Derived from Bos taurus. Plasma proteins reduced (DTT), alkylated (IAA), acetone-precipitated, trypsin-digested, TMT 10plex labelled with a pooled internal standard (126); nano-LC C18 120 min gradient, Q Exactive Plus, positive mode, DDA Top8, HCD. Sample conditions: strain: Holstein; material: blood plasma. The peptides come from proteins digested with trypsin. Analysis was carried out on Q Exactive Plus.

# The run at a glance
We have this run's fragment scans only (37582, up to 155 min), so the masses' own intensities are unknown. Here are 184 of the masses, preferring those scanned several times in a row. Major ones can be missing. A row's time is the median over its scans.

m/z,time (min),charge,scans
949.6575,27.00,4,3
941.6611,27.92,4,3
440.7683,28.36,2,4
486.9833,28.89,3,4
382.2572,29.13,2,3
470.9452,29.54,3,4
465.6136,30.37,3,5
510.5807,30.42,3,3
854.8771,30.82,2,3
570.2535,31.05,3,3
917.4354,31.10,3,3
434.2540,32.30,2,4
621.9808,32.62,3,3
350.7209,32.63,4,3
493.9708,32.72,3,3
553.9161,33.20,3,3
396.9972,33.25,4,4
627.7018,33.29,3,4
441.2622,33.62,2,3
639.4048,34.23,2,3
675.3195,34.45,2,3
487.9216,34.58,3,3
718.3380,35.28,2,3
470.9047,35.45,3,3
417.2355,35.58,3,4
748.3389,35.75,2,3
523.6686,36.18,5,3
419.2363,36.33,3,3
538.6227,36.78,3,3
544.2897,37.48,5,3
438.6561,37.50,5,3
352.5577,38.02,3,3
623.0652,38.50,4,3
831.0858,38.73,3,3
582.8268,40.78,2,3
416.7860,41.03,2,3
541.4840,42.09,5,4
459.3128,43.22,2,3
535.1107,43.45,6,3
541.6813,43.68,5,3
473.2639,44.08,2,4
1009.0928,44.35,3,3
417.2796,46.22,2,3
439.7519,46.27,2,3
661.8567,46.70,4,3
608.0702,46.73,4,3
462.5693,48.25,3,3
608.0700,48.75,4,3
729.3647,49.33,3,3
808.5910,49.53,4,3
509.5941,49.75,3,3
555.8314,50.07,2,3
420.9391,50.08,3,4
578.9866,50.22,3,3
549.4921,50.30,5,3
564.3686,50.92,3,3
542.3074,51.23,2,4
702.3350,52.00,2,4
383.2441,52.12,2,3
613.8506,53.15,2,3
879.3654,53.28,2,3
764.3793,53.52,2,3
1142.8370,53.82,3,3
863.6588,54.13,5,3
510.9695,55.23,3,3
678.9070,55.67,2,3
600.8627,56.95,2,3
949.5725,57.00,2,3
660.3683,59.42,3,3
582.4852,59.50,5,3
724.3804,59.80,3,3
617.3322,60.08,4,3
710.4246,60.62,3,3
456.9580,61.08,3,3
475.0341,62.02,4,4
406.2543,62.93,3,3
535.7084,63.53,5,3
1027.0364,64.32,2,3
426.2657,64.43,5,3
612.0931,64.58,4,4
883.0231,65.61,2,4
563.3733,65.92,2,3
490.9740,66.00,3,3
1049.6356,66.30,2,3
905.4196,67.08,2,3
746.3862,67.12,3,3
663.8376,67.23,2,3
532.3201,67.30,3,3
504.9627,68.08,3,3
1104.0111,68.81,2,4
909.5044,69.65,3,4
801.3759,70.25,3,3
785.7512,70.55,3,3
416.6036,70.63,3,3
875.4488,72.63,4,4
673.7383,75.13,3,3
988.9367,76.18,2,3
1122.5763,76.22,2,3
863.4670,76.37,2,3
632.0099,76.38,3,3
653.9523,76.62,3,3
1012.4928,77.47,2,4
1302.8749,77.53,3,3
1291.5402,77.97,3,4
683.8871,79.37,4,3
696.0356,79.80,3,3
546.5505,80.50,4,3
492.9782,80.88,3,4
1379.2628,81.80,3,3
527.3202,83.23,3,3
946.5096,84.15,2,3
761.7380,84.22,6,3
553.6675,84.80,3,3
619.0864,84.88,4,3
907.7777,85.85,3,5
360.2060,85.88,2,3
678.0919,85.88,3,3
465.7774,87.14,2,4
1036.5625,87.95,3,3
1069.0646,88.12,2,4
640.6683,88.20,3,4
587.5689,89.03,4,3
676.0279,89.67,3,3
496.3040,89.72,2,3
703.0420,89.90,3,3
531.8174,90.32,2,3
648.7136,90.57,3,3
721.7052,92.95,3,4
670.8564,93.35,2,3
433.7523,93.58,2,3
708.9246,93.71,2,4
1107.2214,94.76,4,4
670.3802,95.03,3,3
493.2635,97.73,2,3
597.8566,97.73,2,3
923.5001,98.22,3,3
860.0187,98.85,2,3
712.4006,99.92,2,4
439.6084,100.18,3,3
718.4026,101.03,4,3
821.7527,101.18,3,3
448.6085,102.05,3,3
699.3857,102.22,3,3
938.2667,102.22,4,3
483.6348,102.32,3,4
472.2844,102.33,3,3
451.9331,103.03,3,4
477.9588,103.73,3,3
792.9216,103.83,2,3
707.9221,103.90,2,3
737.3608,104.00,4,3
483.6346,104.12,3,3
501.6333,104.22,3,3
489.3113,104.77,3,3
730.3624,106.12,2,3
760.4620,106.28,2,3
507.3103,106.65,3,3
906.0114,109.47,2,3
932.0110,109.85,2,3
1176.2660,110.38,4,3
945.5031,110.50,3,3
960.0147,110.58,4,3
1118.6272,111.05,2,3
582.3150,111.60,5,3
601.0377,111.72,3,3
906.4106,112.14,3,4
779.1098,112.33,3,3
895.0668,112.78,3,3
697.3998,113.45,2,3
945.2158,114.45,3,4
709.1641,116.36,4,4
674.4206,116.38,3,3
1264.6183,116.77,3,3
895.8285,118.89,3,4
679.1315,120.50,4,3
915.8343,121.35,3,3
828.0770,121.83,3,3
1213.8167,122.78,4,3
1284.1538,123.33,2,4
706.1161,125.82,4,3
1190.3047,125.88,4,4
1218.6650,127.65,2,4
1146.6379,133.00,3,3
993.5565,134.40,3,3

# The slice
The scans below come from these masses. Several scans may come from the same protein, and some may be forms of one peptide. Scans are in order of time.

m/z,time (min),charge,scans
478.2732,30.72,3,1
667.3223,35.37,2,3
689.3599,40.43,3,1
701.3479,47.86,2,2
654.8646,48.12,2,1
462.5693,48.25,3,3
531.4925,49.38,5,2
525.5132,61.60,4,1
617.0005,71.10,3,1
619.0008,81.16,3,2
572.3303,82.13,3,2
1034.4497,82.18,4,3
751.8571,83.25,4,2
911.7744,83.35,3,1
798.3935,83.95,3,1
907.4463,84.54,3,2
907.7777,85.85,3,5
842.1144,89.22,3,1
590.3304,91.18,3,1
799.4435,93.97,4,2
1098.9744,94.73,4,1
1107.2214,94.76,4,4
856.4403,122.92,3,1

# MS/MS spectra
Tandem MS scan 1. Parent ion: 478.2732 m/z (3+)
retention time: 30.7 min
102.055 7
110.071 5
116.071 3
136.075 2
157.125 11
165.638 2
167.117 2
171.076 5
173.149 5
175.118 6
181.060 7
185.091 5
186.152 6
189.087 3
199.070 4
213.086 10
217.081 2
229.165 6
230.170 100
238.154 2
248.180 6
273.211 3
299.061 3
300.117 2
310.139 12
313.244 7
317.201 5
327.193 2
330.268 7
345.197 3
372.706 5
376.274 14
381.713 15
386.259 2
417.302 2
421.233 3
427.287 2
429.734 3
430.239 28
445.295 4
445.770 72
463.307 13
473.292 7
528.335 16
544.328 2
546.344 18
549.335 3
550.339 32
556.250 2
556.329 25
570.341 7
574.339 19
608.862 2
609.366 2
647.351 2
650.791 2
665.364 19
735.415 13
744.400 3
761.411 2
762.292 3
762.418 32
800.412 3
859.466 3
Rank 1: ESK[TMT6plex]PPDSSK[TMT6plex] [99%]
Peaks accounted for: 376.27 y1+, 463.31 y2+, 550.34 y3+, 665.36 y4+, 762.42 y5+, 381.71 y5++, 859.47 y6+, 430.24 y6++, 608.86 y7++, 217.08 b2+, 574.34 b3+, 445.30 y2-H2O+, 647.35 y4-H2O+, 744.40 y5-H2O+, 372.71 y5-H2O++, 421.23 y6-H2O++, 199.07 b2-H2O+, 556.33 b3-H2O+, 327.19 b4-H2O++, 102.06 a1+, 189.09 a2+, 546.34 a3+, 185.09 PD-CO internal, 213.09 PD internal, 300.12 PDS internal, 310.14 PPD internal, 230.17 tag ion, 609.37 y7++ isotope

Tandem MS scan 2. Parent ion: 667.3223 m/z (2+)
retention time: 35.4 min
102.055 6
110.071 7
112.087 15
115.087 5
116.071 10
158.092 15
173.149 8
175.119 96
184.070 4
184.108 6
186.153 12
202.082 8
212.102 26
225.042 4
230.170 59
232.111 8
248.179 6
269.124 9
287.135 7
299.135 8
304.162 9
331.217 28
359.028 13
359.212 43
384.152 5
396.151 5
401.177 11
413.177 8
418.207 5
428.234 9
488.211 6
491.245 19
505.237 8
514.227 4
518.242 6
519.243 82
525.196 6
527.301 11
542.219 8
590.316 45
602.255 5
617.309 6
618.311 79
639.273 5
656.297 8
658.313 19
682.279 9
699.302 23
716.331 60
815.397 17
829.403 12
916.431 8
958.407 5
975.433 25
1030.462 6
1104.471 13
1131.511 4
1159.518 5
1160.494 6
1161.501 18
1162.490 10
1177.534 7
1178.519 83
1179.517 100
Rank 1: [TMT6plex]-EC[Carbamidomethyl]VPNSNER [99%]
Peaks accounted for: 175.12 y1+, 304.16 y2+, 418.21 y3+, 505.24 y4+, 716.33 y6+, 815.40 y7+, 975.43 y8+, 488.21 y8++, 359.21 b1+, 519.24 b2+, 618.31 b3+, 829.40 b5+, 916.43 b6+, 1159.52 b8+, 158.09 y1-NH3+, 287.14 y2-NH3+, 401.18 y3-NH3+, 602.26 y5-NH3+, 699.30 y6-NH3+, 958.41 y8-NH3+, 331.22 a1+, 491.25 a2+, 590.32 a3+, 658.31 p-H2O++, 184.07 NS-H2O internal, 184.11 PN-CO internal, 202.08 NS internal, 212.10 PN internal, 299.14 PNS internal, 413.18 PNSN internal, 542.22 PNSNE internal, 102.06 Imm-E, 112.09 Imm-R-NH3, 230.17 tag ion

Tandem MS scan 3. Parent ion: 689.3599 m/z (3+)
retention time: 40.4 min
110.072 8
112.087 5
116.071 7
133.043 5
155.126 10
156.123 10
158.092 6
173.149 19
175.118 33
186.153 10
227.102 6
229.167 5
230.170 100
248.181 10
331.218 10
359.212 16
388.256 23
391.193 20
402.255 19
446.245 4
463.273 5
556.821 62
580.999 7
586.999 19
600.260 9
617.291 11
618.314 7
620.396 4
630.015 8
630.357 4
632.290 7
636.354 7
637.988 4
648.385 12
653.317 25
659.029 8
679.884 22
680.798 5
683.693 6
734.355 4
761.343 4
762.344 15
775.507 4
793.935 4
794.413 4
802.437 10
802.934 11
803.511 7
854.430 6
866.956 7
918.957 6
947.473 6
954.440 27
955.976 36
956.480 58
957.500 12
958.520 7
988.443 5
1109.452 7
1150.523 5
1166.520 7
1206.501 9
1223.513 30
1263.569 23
Rank 1: [TMT6plex]-ESK[TMT6plex]PPDSSK[TMT6plex]DEC[Carbamidomethyl] [50%]
Peaks accounted for: 954.44 y6+, 1166.52 y8+, 1263.57 y9+, 632.29 y9++, 854.43 y11++, 359.21 b1+, 446.25 b2+, 402.26 b3++, 556.82 b6++, 331.22 a1+, 775.51 a3+, 133.04 Imm-C(cam), 230.17 tag ion

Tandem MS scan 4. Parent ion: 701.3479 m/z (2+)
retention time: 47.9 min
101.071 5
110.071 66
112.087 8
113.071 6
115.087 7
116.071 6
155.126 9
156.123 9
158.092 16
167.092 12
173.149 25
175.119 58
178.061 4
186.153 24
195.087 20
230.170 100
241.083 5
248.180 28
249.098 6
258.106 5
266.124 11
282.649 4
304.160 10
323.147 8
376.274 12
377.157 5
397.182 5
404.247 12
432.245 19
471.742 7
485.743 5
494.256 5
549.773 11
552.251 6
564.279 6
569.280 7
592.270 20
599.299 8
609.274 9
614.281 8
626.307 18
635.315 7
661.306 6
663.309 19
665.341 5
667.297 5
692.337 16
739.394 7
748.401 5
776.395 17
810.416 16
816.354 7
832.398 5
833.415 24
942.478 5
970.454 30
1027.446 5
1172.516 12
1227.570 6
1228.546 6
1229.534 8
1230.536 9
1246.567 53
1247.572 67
Rank 1: [TMT6plex]-W[Oxidation]C[Carbamidomethyl]AIGHQER [90%]
Peaks accounted for: 175.12 y1+, 304.16 y2+, 569.28 y4+, 626.31 y5+, 739.39 y6+, 810.42 y7+, 970.45 y8+, 432.25 b1+, 592.27 b2+, 663.31 b3+, 776.40 b4+, 833.42 b5+, 485.74 b6++, 549.77 b7++, 1227.57 b8+, 614.28 b8++, 158.09 y1-NH3+, 552.25 y4-NH3+, 609.27 y5-NH3+, 404.25 a1+, 564.28 a2+, 635.32 a3+, 748.40 a4+, 692.34 p-H2O++, 167.09 GH-CO internal, 195.09 GH internal, 258.11 QE internal, 266.12 HQ internal, 323.15 GHQ internal, 101.07 Imm-Q, 110.07 Imm-H, 112.09 Imm-R-NH3, 230.17 tag ion

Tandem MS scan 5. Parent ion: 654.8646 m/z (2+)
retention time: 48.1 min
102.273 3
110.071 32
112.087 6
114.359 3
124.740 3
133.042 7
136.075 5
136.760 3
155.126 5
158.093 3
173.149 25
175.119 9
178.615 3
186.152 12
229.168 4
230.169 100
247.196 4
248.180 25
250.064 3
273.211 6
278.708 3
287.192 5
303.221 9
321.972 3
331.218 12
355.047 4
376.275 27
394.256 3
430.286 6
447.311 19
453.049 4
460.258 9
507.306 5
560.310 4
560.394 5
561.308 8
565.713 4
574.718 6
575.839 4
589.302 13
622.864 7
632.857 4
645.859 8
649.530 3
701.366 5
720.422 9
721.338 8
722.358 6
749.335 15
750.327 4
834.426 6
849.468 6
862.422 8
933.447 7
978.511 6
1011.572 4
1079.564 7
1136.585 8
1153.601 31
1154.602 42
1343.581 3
Rank 1: [TMT6plex]-TEEC[Carbamidomethyl]IAK[TMT6plex] [99%]
Peaks accounted for: 376.28 y1+, 447.31 y2+, 560.39 y3+, 720.42 y4+, 849.47 y5+, 978.51 y6+, 331.22 b1+, 460.26 b2+, 589.30 b3+, 749.34 b4+, 862.42 b5+, 933.45 b6+, 430.29 y2-NH3+, 303.22 a1+, 561.31 a3+, 721.34 a4+, 834.43 a5+, 645.86 p-H2O++, 133.04 Imm-C(cam), 230.17 tag ion

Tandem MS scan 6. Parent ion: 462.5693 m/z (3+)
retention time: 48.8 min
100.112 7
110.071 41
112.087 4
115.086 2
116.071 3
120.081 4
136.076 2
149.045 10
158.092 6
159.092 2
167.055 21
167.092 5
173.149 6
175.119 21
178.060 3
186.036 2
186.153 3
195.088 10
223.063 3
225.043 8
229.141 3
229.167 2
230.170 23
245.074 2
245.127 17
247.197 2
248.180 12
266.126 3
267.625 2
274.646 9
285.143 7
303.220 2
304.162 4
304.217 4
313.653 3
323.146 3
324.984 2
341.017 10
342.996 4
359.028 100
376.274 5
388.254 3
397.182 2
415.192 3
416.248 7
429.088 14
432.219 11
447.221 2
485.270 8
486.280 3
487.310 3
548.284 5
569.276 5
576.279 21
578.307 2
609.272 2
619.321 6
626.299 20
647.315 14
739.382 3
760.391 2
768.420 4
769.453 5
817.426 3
Relative to scan 4, this peptide measures about 16.00 Da lighter. The peaks in common include scan 4's y1+, y2+, y4+, y5+ and y6+. Moved by the same mass: scan 4's b1+ to 416.25, b2+ to 576.28, b3+ to 647.32, b5+ to 817.43.
Rank 1: [TMT6plex]-WC[Carbamidomethyl]AIGHQER [99%]
Peaks accounted for: 175.12 y1+, 304.16 y2+, 432.22 y3+, 569.28 y4+, 285.14 y4++, 626.30 y5+, 313.65 y5++, 739.38 y6+, 416.25 b1+, 576.28 b2+, 647.32 b3+, 817.43 b5+, 158.09 y1-NH3+, 415.19 y3-NH3+, 609.27 y5-NH3+, 388.25 a1+, 548.28 a2+, 619.32 a3+, 323.15 GHQ internal, 110.07 Imm-H, 112.09 Imm-R-NH3, 159.09 Imm-W, 230.17 tag ion

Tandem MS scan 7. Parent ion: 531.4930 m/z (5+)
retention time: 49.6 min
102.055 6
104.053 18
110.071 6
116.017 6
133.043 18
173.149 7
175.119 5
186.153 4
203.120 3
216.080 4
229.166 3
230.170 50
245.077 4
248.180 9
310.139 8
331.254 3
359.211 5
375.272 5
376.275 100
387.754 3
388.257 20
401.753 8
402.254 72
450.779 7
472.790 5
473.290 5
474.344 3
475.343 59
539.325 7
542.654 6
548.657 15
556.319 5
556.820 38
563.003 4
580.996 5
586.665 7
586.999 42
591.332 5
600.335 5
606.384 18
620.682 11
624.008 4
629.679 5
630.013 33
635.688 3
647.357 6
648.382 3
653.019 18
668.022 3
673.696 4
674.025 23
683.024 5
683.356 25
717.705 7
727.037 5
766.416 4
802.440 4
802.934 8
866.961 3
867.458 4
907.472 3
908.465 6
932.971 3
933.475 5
Rank 1: [TMT6plex]-ESK[TMT6plex]PPDSSK[TMT6plex]DEC[Carbamidomethyl]MVK[TMT6plex] [99%]
Peaks accounted for: 376.28 y1+, 475.34 y2+, 606.38 y3+, 766.42 y4+, 359.21 b1+, 402.25 b3++, 450.78 b4++, 556.82 b6++, 600.34 b7++, 548.66 b9+++, 587.00 b10+++, 630.01 b11+++, 683.36 b12+++, 727.04 b13+++, 591.33 b7-H2O++, 245.08 DE internal, 310.14 PPD internal, 473.29 K[TMT6plex]D internal, 647.36 DSSK[TMT6plex] internal, 102.06 Imm-E, 104.05 Imm-M, 133.04 Imm-C(cam), 230.17 tag ion

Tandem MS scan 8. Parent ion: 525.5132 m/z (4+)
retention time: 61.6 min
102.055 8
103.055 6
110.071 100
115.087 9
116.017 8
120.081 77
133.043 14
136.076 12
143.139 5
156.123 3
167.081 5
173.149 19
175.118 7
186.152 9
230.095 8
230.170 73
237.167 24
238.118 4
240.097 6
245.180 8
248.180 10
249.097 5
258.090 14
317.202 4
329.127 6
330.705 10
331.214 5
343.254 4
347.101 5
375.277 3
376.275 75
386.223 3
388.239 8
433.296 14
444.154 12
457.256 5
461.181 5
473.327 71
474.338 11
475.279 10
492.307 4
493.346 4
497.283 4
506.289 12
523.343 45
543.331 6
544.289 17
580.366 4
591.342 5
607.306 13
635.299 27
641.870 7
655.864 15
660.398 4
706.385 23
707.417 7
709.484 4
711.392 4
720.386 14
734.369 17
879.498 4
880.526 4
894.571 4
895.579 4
Rank 1: [TMT6plex]-SASC[Carbamidomethyl]VPC[Carbamidomethyl]ADQSSFPK[TMT6plex] [99%]
Peaks accounted for: 376.28 y1+, 473.33 y2+, 237.17 y2++, 317.20 b1+, 388.24 b2+, 635.30 b4+, 734.37 b5+, 457.26 b3-H2O+, 607.31 a4+, 329.13 PC[Carbamidomethyl]A internal, 347.10 C[Carbamidomethyl]AD internal, 444.15 PC[Carbamidomethyl]AD internal, 120.08 Imm-F, 133.04 Imm-C(cam), 230.17 tag ion

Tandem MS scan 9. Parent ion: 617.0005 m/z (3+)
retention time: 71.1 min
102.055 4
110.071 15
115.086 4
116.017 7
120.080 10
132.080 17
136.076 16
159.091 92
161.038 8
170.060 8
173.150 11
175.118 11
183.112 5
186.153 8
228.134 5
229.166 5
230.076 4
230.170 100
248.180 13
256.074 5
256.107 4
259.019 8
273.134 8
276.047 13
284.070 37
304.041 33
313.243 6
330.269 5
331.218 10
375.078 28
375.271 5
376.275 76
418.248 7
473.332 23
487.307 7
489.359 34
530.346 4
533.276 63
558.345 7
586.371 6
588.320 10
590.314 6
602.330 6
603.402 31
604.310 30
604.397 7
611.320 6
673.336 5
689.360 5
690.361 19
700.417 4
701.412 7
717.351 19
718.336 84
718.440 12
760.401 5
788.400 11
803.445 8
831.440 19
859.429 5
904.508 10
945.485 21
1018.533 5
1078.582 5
Rank 1: [TMT6plex]-TSDANINWN[Deamidated]NLK[TMT6plex] [95%]
Peaks accounted for: 376.28 y1+, 489.36 y2+, 603.40 y3+, 904.51 y5+, 331.22 b1+, 418.25 b2+, 533.28 b3+, 604.31 b4+, 831.44 b6+, 945.49 b7+, 586.37 y3-NH3+, 700.42 y4-H2O+, 803.45 a6+, 611.32 p-NH3+++, 228.13 NI internal, 230.08 N[Deamidated]N internal, 159.09 Imm-W, 230.17 tag ion

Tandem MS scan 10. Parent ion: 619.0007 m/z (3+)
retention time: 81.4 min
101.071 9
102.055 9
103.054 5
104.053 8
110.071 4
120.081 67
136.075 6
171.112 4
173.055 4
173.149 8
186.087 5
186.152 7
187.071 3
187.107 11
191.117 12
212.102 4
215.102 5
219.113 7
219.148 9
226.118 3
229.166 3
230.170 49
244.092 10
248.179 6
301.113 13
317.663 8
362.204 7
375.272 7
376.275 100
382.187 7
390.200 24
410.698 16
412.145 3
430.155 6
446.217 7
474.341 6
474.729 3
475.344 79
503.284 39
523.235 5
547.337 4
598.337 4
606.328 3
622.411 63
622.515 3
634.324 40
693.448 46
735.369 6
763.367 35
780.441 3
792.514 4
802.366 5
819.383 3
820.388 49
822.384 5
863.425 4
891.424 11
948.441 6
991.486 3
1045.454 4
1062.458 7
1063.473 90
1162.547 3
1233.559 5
Rank 1: [TMT6plex]-C[Carbamidomethyl]LMEGAGDVAFVK[TMT6plex] [99%]
Peaks accounted for: 376.28 y1+, 475.34 y2+, 622.41 y3+, 693.45 y4+, 792.51 y5+, 390.20 b1+, 503.28 b2+, 634.32 b3+, 763.37 b4+, 820.39 b5+, 891.42 b6+, 948.44 b7+, 1063.47 b8+, 1162.55 b9+, 1045.45 b8-H2O+, 362.20 a1+, 606.33 a3+, 735.37 a4+, 863.43 a6+, 171.11 VA internal, 173.06 GD internal, 186.09 GAG internal, 187.07 EG internal, 187.11 DV-CO internal, 191.12 AF-CO internal, 215.10 DV internal, 219.11 AF internal, 244.09 AGD internal, 301.11 GAGD internal, 102.06 Imm-E, 104.05 Imm-M, 120.08 Imm-F, 230.17 tag ion

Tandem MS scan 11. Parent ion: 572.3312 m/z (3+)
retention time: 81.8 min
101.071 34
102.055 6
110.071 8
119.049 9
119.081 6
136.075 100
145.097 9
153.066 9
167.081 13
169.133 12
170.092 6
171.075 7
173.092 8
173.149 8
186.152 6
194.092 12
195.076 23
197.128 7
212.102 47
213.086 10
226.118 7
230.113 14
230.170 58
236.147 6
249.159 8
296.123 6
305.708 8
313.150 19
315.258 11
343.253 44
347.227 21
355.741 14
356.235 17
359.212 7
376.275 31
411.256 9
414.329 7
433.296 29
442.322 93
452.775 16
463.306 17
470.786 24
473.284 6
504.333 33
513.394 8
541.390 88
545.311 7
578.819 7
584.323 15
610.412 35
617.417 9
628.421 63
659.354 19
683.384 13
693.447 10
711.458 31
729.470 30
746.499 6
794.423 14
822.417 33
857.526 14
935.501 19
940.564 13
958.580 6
Rank 1: [TMT6plex]-SLDGGYLYIAGK[TMT6plex] [98%]
Peaks accounted for: 376.28 y1+, 433.30 y2+, 504.33 y3+, 617.42 y4+, 545.31 b3+, 659.35 b5+, 822.42 b6+, 935.50 b7+, 584.32 b4-H2O+, 794.42 a6+, 136.08 Imm-Y, 230.17 tag ion

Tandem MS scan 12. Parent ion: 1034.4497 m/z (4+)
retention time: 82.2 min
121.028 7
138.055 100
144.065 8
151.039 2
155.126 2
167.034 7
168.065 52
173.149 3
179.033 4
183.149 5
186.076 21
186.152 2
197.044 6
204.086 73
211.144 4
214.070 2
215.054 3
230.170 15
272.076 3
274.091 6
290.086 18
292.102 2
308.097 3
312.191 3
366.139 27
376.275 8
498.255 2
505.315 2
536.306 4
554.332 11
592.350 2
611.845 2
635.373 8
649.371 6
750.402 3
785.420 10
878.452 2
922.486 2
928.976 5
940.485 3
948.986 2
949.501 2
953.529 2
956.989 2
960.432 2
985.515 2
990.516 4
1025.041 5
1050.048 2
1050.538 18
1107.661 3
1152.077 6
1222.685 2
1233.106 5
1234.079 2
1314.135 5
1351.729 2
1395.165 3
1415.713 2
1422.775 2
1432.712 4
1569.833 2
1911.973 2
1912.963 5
Rank 1: [TMT6plex]-NSSLC[Carbamidomethyl]ALC[Carbamidomethyl]IGSEK[TMT6plex] with an N-glycan of about 2238 Da, composition not settled [90%]
Peaks accounted for: 376.28 y1+, 505.32 y2+, 592.35 y3+, 649.37 y4+, 922.49 y6+, 138.06 HexNAc fragment, 144.07 HexNAc fragment, 168.07 HexNAc-2H2O, 186.08 HexNAc-H2O, 204.09 HexNAc, 274.09 NeuAc-H2O, 292.10 NeuAc, 366.14 HexHexNAc, 1050.54 Y1++, 1152.08 Y2++, 1233.11 Y3++, 1314.14 Y4++, 1395.17 Y5++, 230.17 tag ion

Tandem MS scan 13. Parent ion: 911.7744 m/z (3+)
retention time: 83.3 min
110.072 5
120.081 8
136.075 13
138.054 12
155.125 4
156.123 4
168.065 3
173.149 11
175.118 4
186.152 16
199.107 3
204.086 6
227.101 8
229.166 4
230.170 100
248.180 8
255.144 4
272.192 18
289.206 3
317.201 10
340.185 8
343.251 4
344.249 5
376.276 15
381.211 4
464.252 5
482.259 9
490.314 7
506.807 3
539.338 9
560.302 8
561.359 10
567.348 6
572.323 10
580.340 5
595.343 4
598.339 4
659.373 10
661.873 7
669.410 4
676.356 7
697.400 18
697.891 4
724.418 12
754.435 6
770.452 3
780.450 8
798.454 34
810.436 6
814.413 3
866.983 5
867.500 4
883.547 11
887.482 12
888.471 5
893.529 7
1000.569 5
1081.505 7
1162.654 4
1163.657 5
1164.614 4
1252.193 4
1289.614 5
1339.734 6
Rank 1: [TMT6plex]-INN[Deamidated]C[Carbamidomethyl]K[TMT6plex]FDEFFSAGC[Carbamidomethyl]APGSPR [35%] or [TMT6plex]-IN[Deamidated]NC[Carbamidomethyl]K[TMT6plex]FDEFFSAGC[Carbamidomethyl]APGSPR [10%]
Fragments explained for the first candidate: 175.12 y1+, 1081.51 y17++, 343.25 b1+, 572.32 b3+, 676.36 b7++, 814.41 b9++, 255.14 y2-NH3+, 120.08 Imm-F, 230.17 tag ion

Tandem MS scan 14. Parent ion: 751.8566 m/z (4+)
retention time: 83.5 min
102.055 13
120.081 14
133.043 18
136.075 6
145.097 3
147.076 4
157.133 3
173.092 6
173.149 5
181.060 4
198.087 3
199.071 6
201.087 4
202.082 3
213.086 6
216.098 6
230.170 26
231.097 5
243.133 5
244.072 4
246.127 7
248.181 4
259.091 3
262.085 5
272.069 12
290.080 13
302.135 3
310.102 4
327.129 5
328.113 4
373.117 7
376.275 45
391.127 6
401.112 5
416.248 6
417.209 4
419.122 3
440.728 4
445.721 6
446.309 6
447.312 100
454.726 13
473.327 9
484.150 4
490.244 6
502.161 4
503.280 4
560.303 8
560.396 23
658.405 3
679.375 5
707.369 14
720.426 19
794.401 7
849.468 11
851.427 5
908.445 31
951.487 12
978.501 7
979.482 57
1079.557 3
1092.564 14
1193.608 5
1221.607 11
Against scan 5, the neutral mass is about 1695.68 Da heavier. The peaks in common include scan 5's y1+, y2+, y3+, y4+ and y5+.
Rank 1: [TMT6plex]-WSGFSGGAIEC[Carbamidomethyl]ETAENTEEC[Carbamidomethyl]IAK[TMT6plex] [99%]
Peaks accounted for: 376.28 y1+, 447.31 y2+, 560.40 y3+, 720.43 y4+, 849.47 y5+, 1079.56 y7+, 1193.61 y8+, 416.25 b1+, 503.28 b2+, 560.30 b3+, 707.37 b4+, 794.40 b5+, 851.43 b6+, 908.45 b7+, 979.48 b8+, 1092.56 b9+, 1221.61 b10+, 679.38 a4+, 951.49 a8+, 145.10 TA-CO internal, 173.09 TA internal, 198.09 NT-H2O internal, 201.09 AE internal, 202.08 SGG internal, 213.09 ET-H2O internal, 216.10 NT internal, 231.10 ET internal, 243.13 IE internal, 259.09 EE internal, 262.09 EC[Carbamidomethyl]-CO internal, 272.07 EC[Carbamidomethyl]-H2O internal, 290.08 EC[Carbamidomethyl] internal, 302.14 ETA internal, 373.12 C[Carbamidomethyl]ET-H2O internal, 391.13 C[Carbamidomethyl]ET internal, 401.11 EC[Carbamidomethyl]E-H2O internal, 419.12 EC[Carbamidomethyl]E internal, 102.06 Imm-E, 120.08 Imm-F, 133.04 Imm-C(cam), 230.17 tag ion

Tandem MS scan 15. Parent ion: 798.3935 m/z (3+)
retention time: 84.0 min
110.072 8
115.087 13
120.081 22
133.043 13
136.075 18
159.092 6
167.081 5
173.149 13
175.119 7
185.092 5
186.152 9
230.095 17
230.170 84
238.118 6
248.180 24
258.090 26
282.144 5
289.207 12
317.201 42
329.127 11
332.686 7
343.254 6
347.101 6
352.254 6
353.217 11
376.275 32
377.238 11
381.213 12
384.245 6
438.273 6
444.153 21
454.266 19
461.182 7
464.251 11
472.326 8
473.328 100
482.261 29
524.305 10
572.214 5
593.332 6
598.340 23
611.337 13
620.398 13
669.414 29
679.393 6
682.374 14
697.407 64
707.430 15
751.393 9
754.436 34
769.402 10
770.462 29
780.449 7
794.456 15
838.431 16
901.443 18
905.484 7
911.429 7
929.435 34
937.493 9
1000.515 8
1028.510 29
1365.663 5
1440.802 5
Against scan 8, this peptide measures about 294.13 Da heavier. Recurring here: scan 8's y1+ and y2+. Shifted by that mass: scan 8's b1+ to 611.34 (b3+ here), b2+ to 682.37 (b4+ here), b4+ to 929.44 (b6+ here), b5+ to 1028.51 (b7+ here).
Rank 1: [TMT6plex]-FFSASC[Carbamidomethyl]VPC[Carbamidomethyl]ADQSSFPK[TMT6plex] [99%]
Peaks accounted for: 376.28 y1+, 473.33 y2+, 620.40 y3+, 707.43 y4+, 794.46 y5+, 1365.66 y10+, 377.24 b1+, 524.31 b2+, 611.34 b3+, 682.37 b4+, 769.40 b5+, 929.44 b6+, 1028.51 b7+, 905.48 y6-NH3+, 593.33 b3-H2O+, 751.39 b5-H2O+, 911.43 b6-H2O+, 901.44 a6+, 1000.52 a7+, 329.13 PC[Carbamidomethyl]A internal, 347.10 C[Carbamidomethyl]AD internal, 444.15 PC[Carbamidomethyl]AD internal, 572.21 PC[Carbamidomethyl]ADQ internal, 120.08 Imm-F, 133.04 Imm-C(cam), 230.17 tag ion

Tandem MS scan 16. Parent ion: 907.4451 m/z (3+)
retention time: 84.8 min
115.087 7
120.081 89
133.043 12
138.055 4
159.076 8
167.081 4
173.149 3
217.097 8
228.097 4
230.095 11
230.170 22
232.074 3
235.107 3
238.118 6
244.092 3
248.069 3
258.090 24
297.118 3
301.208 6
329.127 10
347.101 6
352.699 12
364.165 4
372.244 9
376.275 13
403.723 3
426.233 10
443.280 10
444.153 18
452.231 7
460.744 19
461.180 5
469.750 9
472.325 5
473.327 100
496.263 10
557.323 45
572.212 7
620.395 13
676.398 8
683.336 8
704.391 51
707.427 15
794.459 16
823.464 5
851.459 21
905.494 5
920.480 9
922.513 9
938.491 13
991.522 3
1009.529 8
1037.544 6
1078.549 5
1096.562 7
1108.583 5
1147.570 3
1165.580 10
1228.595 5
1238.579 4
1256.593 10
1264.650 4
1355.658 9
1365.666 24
Against scan 15, the neutral mass is about 327.15 Da heavier. The peaks in common include scan 15's y1+, y2+, y3+, y4+, y5+ and y10+. Shifted by that mass: that scan's b1+ to 704.39 (b5+ here), b2+ to 851.46 (b6+ here), b3+ to 938.49 (b7+ here), b4+ to 1009.53 (b8+ here), b5+ to 1096.56 (b9+ here).
Rank 1: [TMT6plex]-AAANFFSASC[Carbamidomethyl]VPC[Carbamidomethyl]ADQSSFPK[TMT6plex] [99%]
Peaks accounted for: 376.28 y1+, 473.33 y2+, 620.40 y3+, 707.43 y4+, 794.46 y5+, 922.51 y6+, 1037.54 y7+, 1108.58 y8+, 1365.67 y10+, 683.34 y10++, 301.21 b1+, 372.24 b2+, 443.28 b3+, 557.32 b4+, 704.39 b5+, 851.46 b6+, 938.49 b7+, 1009.53 b8+, 1096.56 b9+, 1256.59 b10+, 1355.66 b11+, 905.49 y6-NH3+, 920.48 b7-H2O+, 991.52 b8-H2O+, 1078.55 b9-H2O+, 1238.58 b10-H2O+, 676.40 a5+, 823.46 a6+, 1228.60 a10+, 159.08 SA internal, 217.10 FS-H2O internal, 230.10 PC[Carbamidomethyl]-CO internal, 232.07 C[Carbamidomethyl]A internal, 235.11 FS internal, 244.09 DQ internal, 248.07 SC[Carbamidomethyl] internal, 258.09 PC[Carbamidomethyl] internal, 329.13 PC[Carbamidomethyl]A internal, 347.10 C[Carbamidomethyl]AD internal, 444.15 PC[Carbamidomethyl]AD internal, 572.21 PC[Carbamidomethyl]ADQ internal, 120.08 Imm-F, 133.04 Imm-C(cam), 230.17 tag ion

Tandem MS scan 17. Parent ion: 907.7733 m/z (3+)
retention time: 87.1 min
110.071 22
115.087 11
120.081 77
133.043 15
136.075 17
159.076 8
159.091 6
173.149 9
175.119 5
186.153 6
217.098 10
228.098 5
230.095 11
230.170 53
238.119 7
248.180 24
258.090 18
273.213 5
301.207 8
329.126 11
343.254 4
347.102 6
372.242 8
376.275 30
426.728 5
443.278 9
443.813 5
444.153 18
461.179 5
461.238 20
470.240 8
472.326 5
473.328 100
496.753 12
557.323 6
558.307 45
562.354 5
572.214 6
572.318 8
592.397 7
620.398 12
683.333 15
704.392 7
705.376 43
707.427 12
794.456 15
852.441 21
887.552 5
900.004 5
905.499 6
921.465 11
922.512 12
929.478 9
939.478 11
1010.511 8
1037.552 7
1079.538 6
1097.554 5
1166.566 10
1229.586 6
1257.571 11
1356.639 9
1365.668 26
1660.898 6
Compared with scan 16, the neutral mass is about 0.98 Da heavier. The peaks in common include that scan's y2+, y3+, y4+, y5+, y6+, y7+, y10+ and y10++. Shifted by that mass: scan 16's b4+ to 558.31, b5+ to 705.38, b6+ to 852.44, b7+ to 939.48, b8+ to 1010.51.
Rank 1: [TMT6plex]-AAAN[Deamidated]FFSASC[Carbamidomethyl]VPC[Carbamidomethyl]ADQSSFPK[TMT6plex] [99%]
Peaks accounted for: 376.28 y1+, 473.33 y2+, 620.40 y3+, 707.43 y4+, 794.46 y5+, 922.51 y6+, 1037.55 y7+, 1365.67 y10+, 683.33 y10++, 301.21 b1+, 372.24 b2+, 443.28 b3+, 558.31 b4+, 705.38 b5+, 852.44 b6+, 939.48 b7+, 1010.51 b8+, 1097.55 b9+, 1257.57 b10+, 1356.64 b11+, 905.50 y6-NH3+, 921.47 b7-H2O+, 1079.54 b9-H2O+, 273.21 a1+, 1229.59 a10+, 159.08 SA internal, 230.10 PC[Carbamidomethyl]-CO internal, 258.09 PC[Carbamidomethyl] internal, 329.13 PC[Carbamidomethyl]A internal, 347.10 C[Carbamidomethyl]AD internal, 444.15 PC[Carbamidomethyl]AD internal, 572.21 PC[Carbamidomethyl]ADQ internal, 120.08 Imm-F, 133.04 Imm-C(cam), 230.17 tag ion

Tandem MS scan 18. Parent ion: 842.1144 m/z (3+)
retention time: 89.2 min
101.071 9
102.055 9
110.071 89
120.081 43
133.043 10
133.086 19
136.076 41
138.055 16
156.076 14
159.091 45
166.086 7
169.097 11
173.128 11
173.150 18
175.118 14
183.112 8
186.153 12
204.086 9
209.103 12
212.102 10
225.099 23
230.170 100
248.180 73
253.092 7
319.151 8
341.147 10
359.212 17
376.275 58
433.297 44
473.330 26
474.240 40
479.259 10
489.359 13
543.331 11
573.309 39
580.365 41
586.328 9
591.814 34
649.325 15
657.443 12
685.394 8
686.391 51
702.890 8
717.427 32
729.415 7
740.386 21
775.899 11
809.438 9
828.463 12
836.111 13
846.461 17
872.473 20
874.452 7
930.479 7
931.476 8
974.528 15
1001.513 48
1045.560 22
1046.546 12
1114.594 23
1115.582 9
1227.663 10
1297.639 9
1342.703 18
Rank 1: [TMT6plex]-EDVIWELLN[Deamidated]HAQEHFGK[TMT6plex] [99%]
Peaks accounted for: 376.28 y1+, 433.30 y2+, 580.37 y3+, 717.43 y4+, 846.46 y5+, 974.53 y6+, 1045.56 y7+, 591.81 y8++, 1297.64 y9+, 649.33 y9++, 359.21 b1+, 474.24 b2+, 573.31 b3+, 686.39 b4+, 872.47 b5+, 1001.51 b6+, 1114.59 b7+, 1227.66 b8+, 1342.70 b9+, 740.39 b10++, 775.90 b11++, 828.46 y5-H2O+, 479.26 y6-NH3++, 836.11 p-H2O+++, 209.10 HA internal, 225.10 N[Deamidated]H-CO internal, 253.09 N[Deamidated]H internal, 101.07 Imm-Q, 102.06 Imm-E, 110.07 Imm-H, 120.08 Imm-F, 159.09 Imm-W, 230.17 tag ion

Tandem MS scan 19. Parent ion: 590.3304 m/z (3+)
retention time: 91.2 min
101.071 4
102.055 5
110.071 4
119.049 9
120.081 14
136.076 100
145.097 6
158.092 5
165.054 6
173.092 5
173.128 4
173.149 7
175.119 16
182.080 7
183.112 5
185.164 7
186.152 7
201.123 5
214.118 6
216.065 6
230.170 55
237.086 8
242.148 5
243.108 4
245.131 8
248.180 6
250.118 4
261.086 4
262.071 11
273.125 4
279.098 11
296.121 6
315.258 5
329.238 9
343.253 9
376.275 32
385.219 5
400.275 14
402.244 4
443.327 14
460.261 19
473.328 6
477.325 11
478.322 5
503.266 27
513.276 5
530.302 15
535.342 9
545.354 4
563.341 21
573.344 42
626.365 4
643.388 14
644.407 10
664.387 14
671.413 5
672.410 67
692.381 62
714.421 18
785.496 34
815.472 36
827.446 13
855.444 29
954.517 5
Rank 1: [TMT6plex]-LGYEYVTALQNLR [99%]
Peaks accounted for: 175.12 y1+, 402.24 y3+, 530.30 y4+, 643.39 y5+, 714.42 y6+, 815.47 y7+, 343.25 b1+, 400.28 b2+, 563.34 b3+, 692.38 b4+, 855.44 b5+, 954.52 b6+, 158.09 y1-NH3+, 385.22 y3-NH3+, 513.28 y4-NH3+, 626.37 y5-NH3+, 315.26 a1+, 535.34 a3+, 664.39 a4+, 827.45 a5+, 145.10 TA-CO internal, 173.09 TA internal, 173.13 VT-CO internal, 183.11 VT-H2O internal, 201.12 VT internal, 242.15 LQ internal, 243.11 QN internal, 101.07 Imm-Q, 102.06 Imm-E, 136.08 Imm-Y, 230.17 tag ion

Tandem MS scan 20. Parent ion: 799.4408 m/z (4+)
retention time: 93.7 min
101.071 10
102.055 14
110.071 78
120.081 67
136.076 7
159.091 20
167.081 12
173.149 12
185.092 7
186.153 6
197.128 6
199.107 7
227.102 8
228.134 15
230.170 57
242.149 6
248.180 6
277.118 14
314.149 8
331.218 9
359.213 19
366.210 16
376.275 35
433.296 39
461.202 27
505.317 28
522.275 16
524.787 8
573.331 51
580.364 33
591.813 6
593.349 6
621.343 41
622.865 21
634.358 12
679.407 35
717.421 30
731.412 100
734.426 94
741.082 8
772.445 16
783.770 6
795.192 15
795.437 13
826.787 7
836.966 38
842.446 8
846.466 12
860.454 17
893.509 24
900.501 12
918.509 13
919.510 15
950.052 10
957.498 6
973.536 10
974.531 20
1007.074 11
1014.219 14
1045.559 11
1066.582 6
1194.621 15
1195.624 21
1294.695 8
Against scan 18, the neutral mass is about 670.41 Da heavier. Recurring here: scan 18's y1+, y2+, y3+, y4+, y5+, y6+, y7+ and y8++.
Rank 1: [TMT6plex]-TVGGK[TMT6plex]EDVIWELLNHAQEHFGK[TMT6plex] [99%]
Peaks accounted for: 376.28 y1+, 433.30 y2+, 580.36 y3+, 717.42 y4+, 359.21 y4++, 846.47 y5+, 974.53 y6+, 1045.56 y7+, 591.81 y8++, 331.22 b1+, 573.33 b7++, 622.87 b8++, 679.41 b9++, 772.45 b10++, 836.97 b11++, 893.51 b12++, 950.05 b13++, 1007.07 b14++, 741.08 b16+++, 783.77 b17+++, 826.79 b18+++, 957.50 y6-NH3+, 795.19 p-NH3++++, 228.13 LN internal, 101.07 Imm-Q, 102.06 Imm-E, 110.07 Imm-H, 120.08 Imm-F, 159.09 Imm-W, 230.17 tag ion, 795.44 p-NH3++++ isotope
Further peaks fit a co-eluting peptide: [TMT6plex]-EYVLPSFEVQLEPEEK[TMT6plex]/3 at m/z 798.77, with 505.32 y2+, 522.28 b2+, 621.34 b3+, 634.36 y3+, 731.41 y4+, 734.43 b4+, 860.45 y5+, 918.51 b6+, 973.54 y6+, 1194.62 b8+

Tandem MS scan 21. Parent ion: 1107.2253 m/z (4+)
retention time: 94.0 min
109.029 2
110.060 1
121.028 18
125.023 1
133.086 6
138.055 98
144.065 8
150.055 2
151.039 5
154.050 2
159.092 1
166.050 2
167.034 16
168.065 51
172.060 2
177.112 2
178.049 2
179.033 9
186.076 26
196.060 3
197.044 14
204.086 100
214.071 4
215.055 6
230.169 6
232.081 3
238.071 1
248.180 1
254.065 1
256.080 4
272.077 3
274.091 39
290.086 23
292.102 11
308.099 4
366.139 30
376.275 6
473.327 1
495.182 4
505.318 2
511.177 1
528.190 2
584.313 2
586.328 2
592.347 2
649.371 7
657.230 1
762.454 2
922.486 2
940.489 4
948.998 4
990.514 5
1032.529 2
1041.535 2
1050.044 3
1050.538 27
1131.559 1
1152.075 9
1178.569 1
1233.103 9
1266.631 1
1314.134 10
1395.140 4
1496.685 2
Rank 1: [TMT6plex]-N[Glycan:HexNAc4Hex5NeuAc1NeuGc2]SSLC[Carbamidomethyl]ALC[Carbamidomethyl]IGSEK[TMT6plex] selected as M+1 [90%]
Peaks accounted for: 376.28 y1+, 505.32 y2+, 592.35 y3+, 649.37 y4+, 762.45 y5+, 922.49 y6+, 1266.63 y9+, 138.06 HexNAc fragment, 144.07 HexNAc fragment, 168.07 HexNAc-2H2O, 186.08 HexNAc-H2O, 204.09 HexNAc, 274.09 NeuAc-H2O, 290.09 NeuGc-H2O, 292.10 NeuAc, 308.10 NeuGc, 366.14 HexHexNAc, 528.19 Hex2HexNAc, 657.23 HexHexNAcNeuAc, 949.00 Y0++, 1050.54 Y1++, 1152.08 Y2++, 1233.10 Y3++, 1314.13 Y4++, 230.17 tag ion

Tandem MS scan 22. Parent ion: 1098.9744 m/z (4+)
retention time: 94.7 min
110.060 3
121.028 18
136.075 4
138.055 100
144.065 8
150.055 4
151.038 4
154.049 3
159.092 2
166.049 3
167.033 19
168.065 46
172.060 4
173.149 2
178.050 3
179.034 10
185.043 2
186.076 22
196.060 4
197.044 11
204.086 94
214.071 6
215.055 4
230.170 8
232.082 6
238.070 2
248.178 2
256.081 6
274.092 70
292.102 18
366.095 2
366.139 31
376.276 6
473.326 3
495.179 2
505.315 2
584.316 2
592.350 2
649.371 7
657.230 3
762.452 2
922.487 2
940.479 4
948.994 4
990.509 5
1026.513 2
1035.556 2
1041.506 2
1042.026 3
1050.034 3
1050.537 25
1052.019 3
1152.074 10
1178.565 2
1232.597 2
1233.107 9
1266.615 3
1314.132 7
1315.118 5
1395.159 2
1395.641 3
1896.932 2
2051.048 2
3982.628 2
Rank 1: [TMT6plex]-N[Glycan:HexNAc4Hex5NeuAc3]SSLC[Carbamidomethyl]ALC[Carbamidomethyl]IGSEK[TMT6plex] [90%]
Peaks accounted for: 376.28 y1+, 505.32 y2+, 592.35 y3+, 649.37 y4+, 762.45 y5+, 922.49 y6+, 1035.56 y7+, 1266.62 y9+, 138.06 HexNAc fragment, 144.07 HexNAc fragment, 168.07 HexNAc-2H2O, 186.08 HexNAc-H2O, 204.09 HexNAc, 274.09 NeuAc-H2O, 292.10 NeuAc, 366.14 HexHexNAc, 657.23 HexHexNAcNeuAc, 948.99 Y0++, 1050.54 Y1++, 1152.07 Y2++, 1233.11 Y3++, 1314.13 Y4++, 1395.16 Y5++, 230.17 tag ion

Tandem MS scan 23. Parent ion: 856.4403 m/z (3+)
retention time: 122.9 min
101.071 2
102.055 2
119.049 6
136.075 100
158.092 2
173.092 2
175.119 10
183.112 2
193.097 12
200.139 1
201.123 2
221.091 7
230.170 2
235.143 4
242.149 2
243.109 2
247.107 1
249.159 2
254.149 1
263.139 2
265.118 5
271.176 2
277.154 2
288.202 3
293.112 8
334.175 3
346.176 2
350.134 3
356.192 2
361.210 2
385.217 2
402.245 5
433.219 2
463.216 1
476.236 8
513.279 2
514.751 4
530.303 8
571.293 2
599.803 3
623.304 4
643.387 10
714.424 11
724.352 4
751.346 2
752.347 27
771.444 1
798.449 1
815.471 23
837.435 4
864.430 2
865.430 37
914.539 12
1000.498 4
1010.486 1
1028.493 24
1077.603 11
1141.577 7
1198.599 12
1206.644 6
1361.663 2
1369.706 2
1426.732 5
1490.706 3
Against scan 19, the neutral mass is about 798.33 Da heavier. Shared peaks include that scan's y1+, y3+, y4+, y5+, y6+ and y7+. Shifted by that mass: scan 19's b1+ to 1141.58 (b7+ here), b2+ to 1198.60 (b8+ here), b3+ to 1361.66 (b9+ here), b4+ to 1490.71 (b10+ here).
Rank 1: [TMT6plex]-MDFELYLGYEYVTALQNLR [99%]
Peaks accounted for: 175.12 y1+, 288.20 y2+, 402.25 y3+, 530.30 y4+, 643.39 y5+, 714.42 y6+, 815.47 y7+, 914.54 y8+, 1077.60 y9+, 1206.64 y10+, 1369.71 y11+, 1426.73 y12+, 361.21 b1+, 476.24 b2+, 623.30 b3+, 752.35 b4+, 865.43 b5+, 1028.49 b6+, 1141.58 b7+, 1198.60 b8+, 1361.66 b9+, 1490.71 b10+, 158.09 y1-NH3+, 271.18 y2-NH3+, 385.22 y3-NH3+, 513.28 y4-NH3+, 798.45 y7-NH3+, 1010.49 b6-H2O+, 724.35 a4+, 837.44 a5+, 1000.50 a6+, 173.09 TA internal, 183.11 VT-H2O internal, 193.10 GY-CO internal, 201.12 VT internal, 221.09 GY internal, 235.14 YV-CO internal, 242.15 LQ internal, 243.11 QN internal, 249.16 LY-CO internal, 263.14 YV internal, 265.12 YE-CO internal, 277.15 LY internal, 293.11 YE internal, 334.18 YLG internal, 350.13 GYE internal, 356.19 LQN internal, 463.22 LGYE internal, 101.07 Imm-Q, 102.06 Imm-E, 136.08 Imm-Y, 230.17 tag ion

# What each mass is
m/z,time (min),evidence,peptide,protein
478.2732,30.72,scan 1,ESK[TMT6plex]PPDSSK[TMT6plex],TF
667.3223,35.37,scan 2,[TMT6plex]-EC[Carbamidomethyl]VPNSNER,TF
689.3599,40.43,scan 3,[TMT6plex]-ESK[TMT6plex]PPDSSK[TMT6plex]DEC[Carbamidomethyl] (uncertain),"TF, if the peptide is right"
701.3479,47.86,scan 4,[TMT6plex]-W[Oxidation]C[Carbamidomethyl]AIGHQER,TF
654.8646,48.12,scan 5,[TMT6plex]-TEEC[Carbamidomethyl]IAK[TMT6plex],TF
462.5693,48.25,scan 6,[TMT6plex]-WC[Carbamidomethyl]AIGHQER,TF
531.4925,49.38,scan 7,[TMT6plex]-ESK[TMT6plex]PPDSSK[TMT6plex]DEC[Carbamidomethyl]MVK[TMT6plex],TF
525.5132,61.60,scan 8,[TMT6plex]-SASC[Carbamidomethyl]VPC[Carbamidomethyl]ADQSSFPK[TMT6plex],TF
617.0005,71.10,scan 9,[TMT6plex]-TSDANINWN[Deamidated]NLK[TMT6plex],TF
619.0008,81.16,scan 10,[TMT6plex]-C[Carbamidomethyl]LMEGAGDVAFVK[TMT6plex],TF
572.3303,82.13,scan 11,[TMT6plex]-SLDGGYLYIAGK[TMT6plex],TF
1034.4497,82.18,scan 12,"[TMT6plex]-NSSLC[Carbamidomethyl]ALC[Carbamidomethyl]IGSEK[TMT6plex] with an N-glycan of about 2238 Da, composition not settled",TF
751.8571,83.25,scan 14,[TMT6plex]-WSGFSGGAIEC[Carbamidomethyl]ETAENTEEC[Carbamidomethyl]IAK[TMT6plex],TF
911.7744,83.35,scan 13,[TMT6plex]-INN[Deamidated]C[Carbamidomethyl]K[TMT6plex]FDEFFSAGC[Carbamidomethyl]APGSPR (only a guess),"TF, if the peptide is right"
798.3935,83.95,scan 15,[TMT6plex]-FFSASC[Carbamidomethyl]VPC[Carbamidomethyl]ADQSSFPK[TMT6plex],TF
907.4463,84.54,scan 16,[TMT6plex]-AAANFFSASC[Carbamidomethyl]VPC[Carbamidomethyl]ADQSSFPK[TMT6plex],TF
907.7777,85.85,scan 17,[TMT6plex]-AAAN[Deamidated]FFSASC[Carbamidomethyl]VPC[Carbamidomethyl]ADQSSFPK[TMT6plex],TF
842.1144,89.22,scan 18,[TMT6plex]-EDVIWELLN[Deamidated]HAQEHFGK[TMT6plex],TF
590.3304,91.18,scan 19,[TMT6plex]-LGYEYVTALQNLR,TF
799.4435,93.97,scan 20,[TMT6plex]-TVGGK[TMT6plex]EDVIWELLNHAQEHFGK[TMT6plex],TF
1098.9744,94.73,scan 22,[TMT6plex]-N[Glycan:HexNAc4Hex5NeuAc3]SSLC[Carbamidomethyl]ALC[Carbamidomethyl]IGSEK[TMT6plex],TF
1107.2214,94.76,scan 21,[TMT6plex]-N[Glycan:HexNAc4Hex5NeuAc1NeuGc2]SSLC[Carbamidomethyl]ALC[Carbamidomethyl]IGSEK[TMT6plex] selected as M+1,TF
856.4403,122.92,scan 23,[TMT6plex]-MDFELYLGYEYVTALQNLR,TF

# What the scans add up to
- Scans 1, 2, 4, 5, 6, 7, 8, 9, 10, 11, 12, 14, 15, 16, 17, 18, 19, 20, 21, 22 and 23: 17 peptides of Serotransferrin (TF, Q29443). These scans cover residues 167-187, 217-229, 278-299, 332-374, 380-402, 412-423, 457-468, 514-526 and 531-539 of its 704 residues. Scans 3 and 13 may belong here too.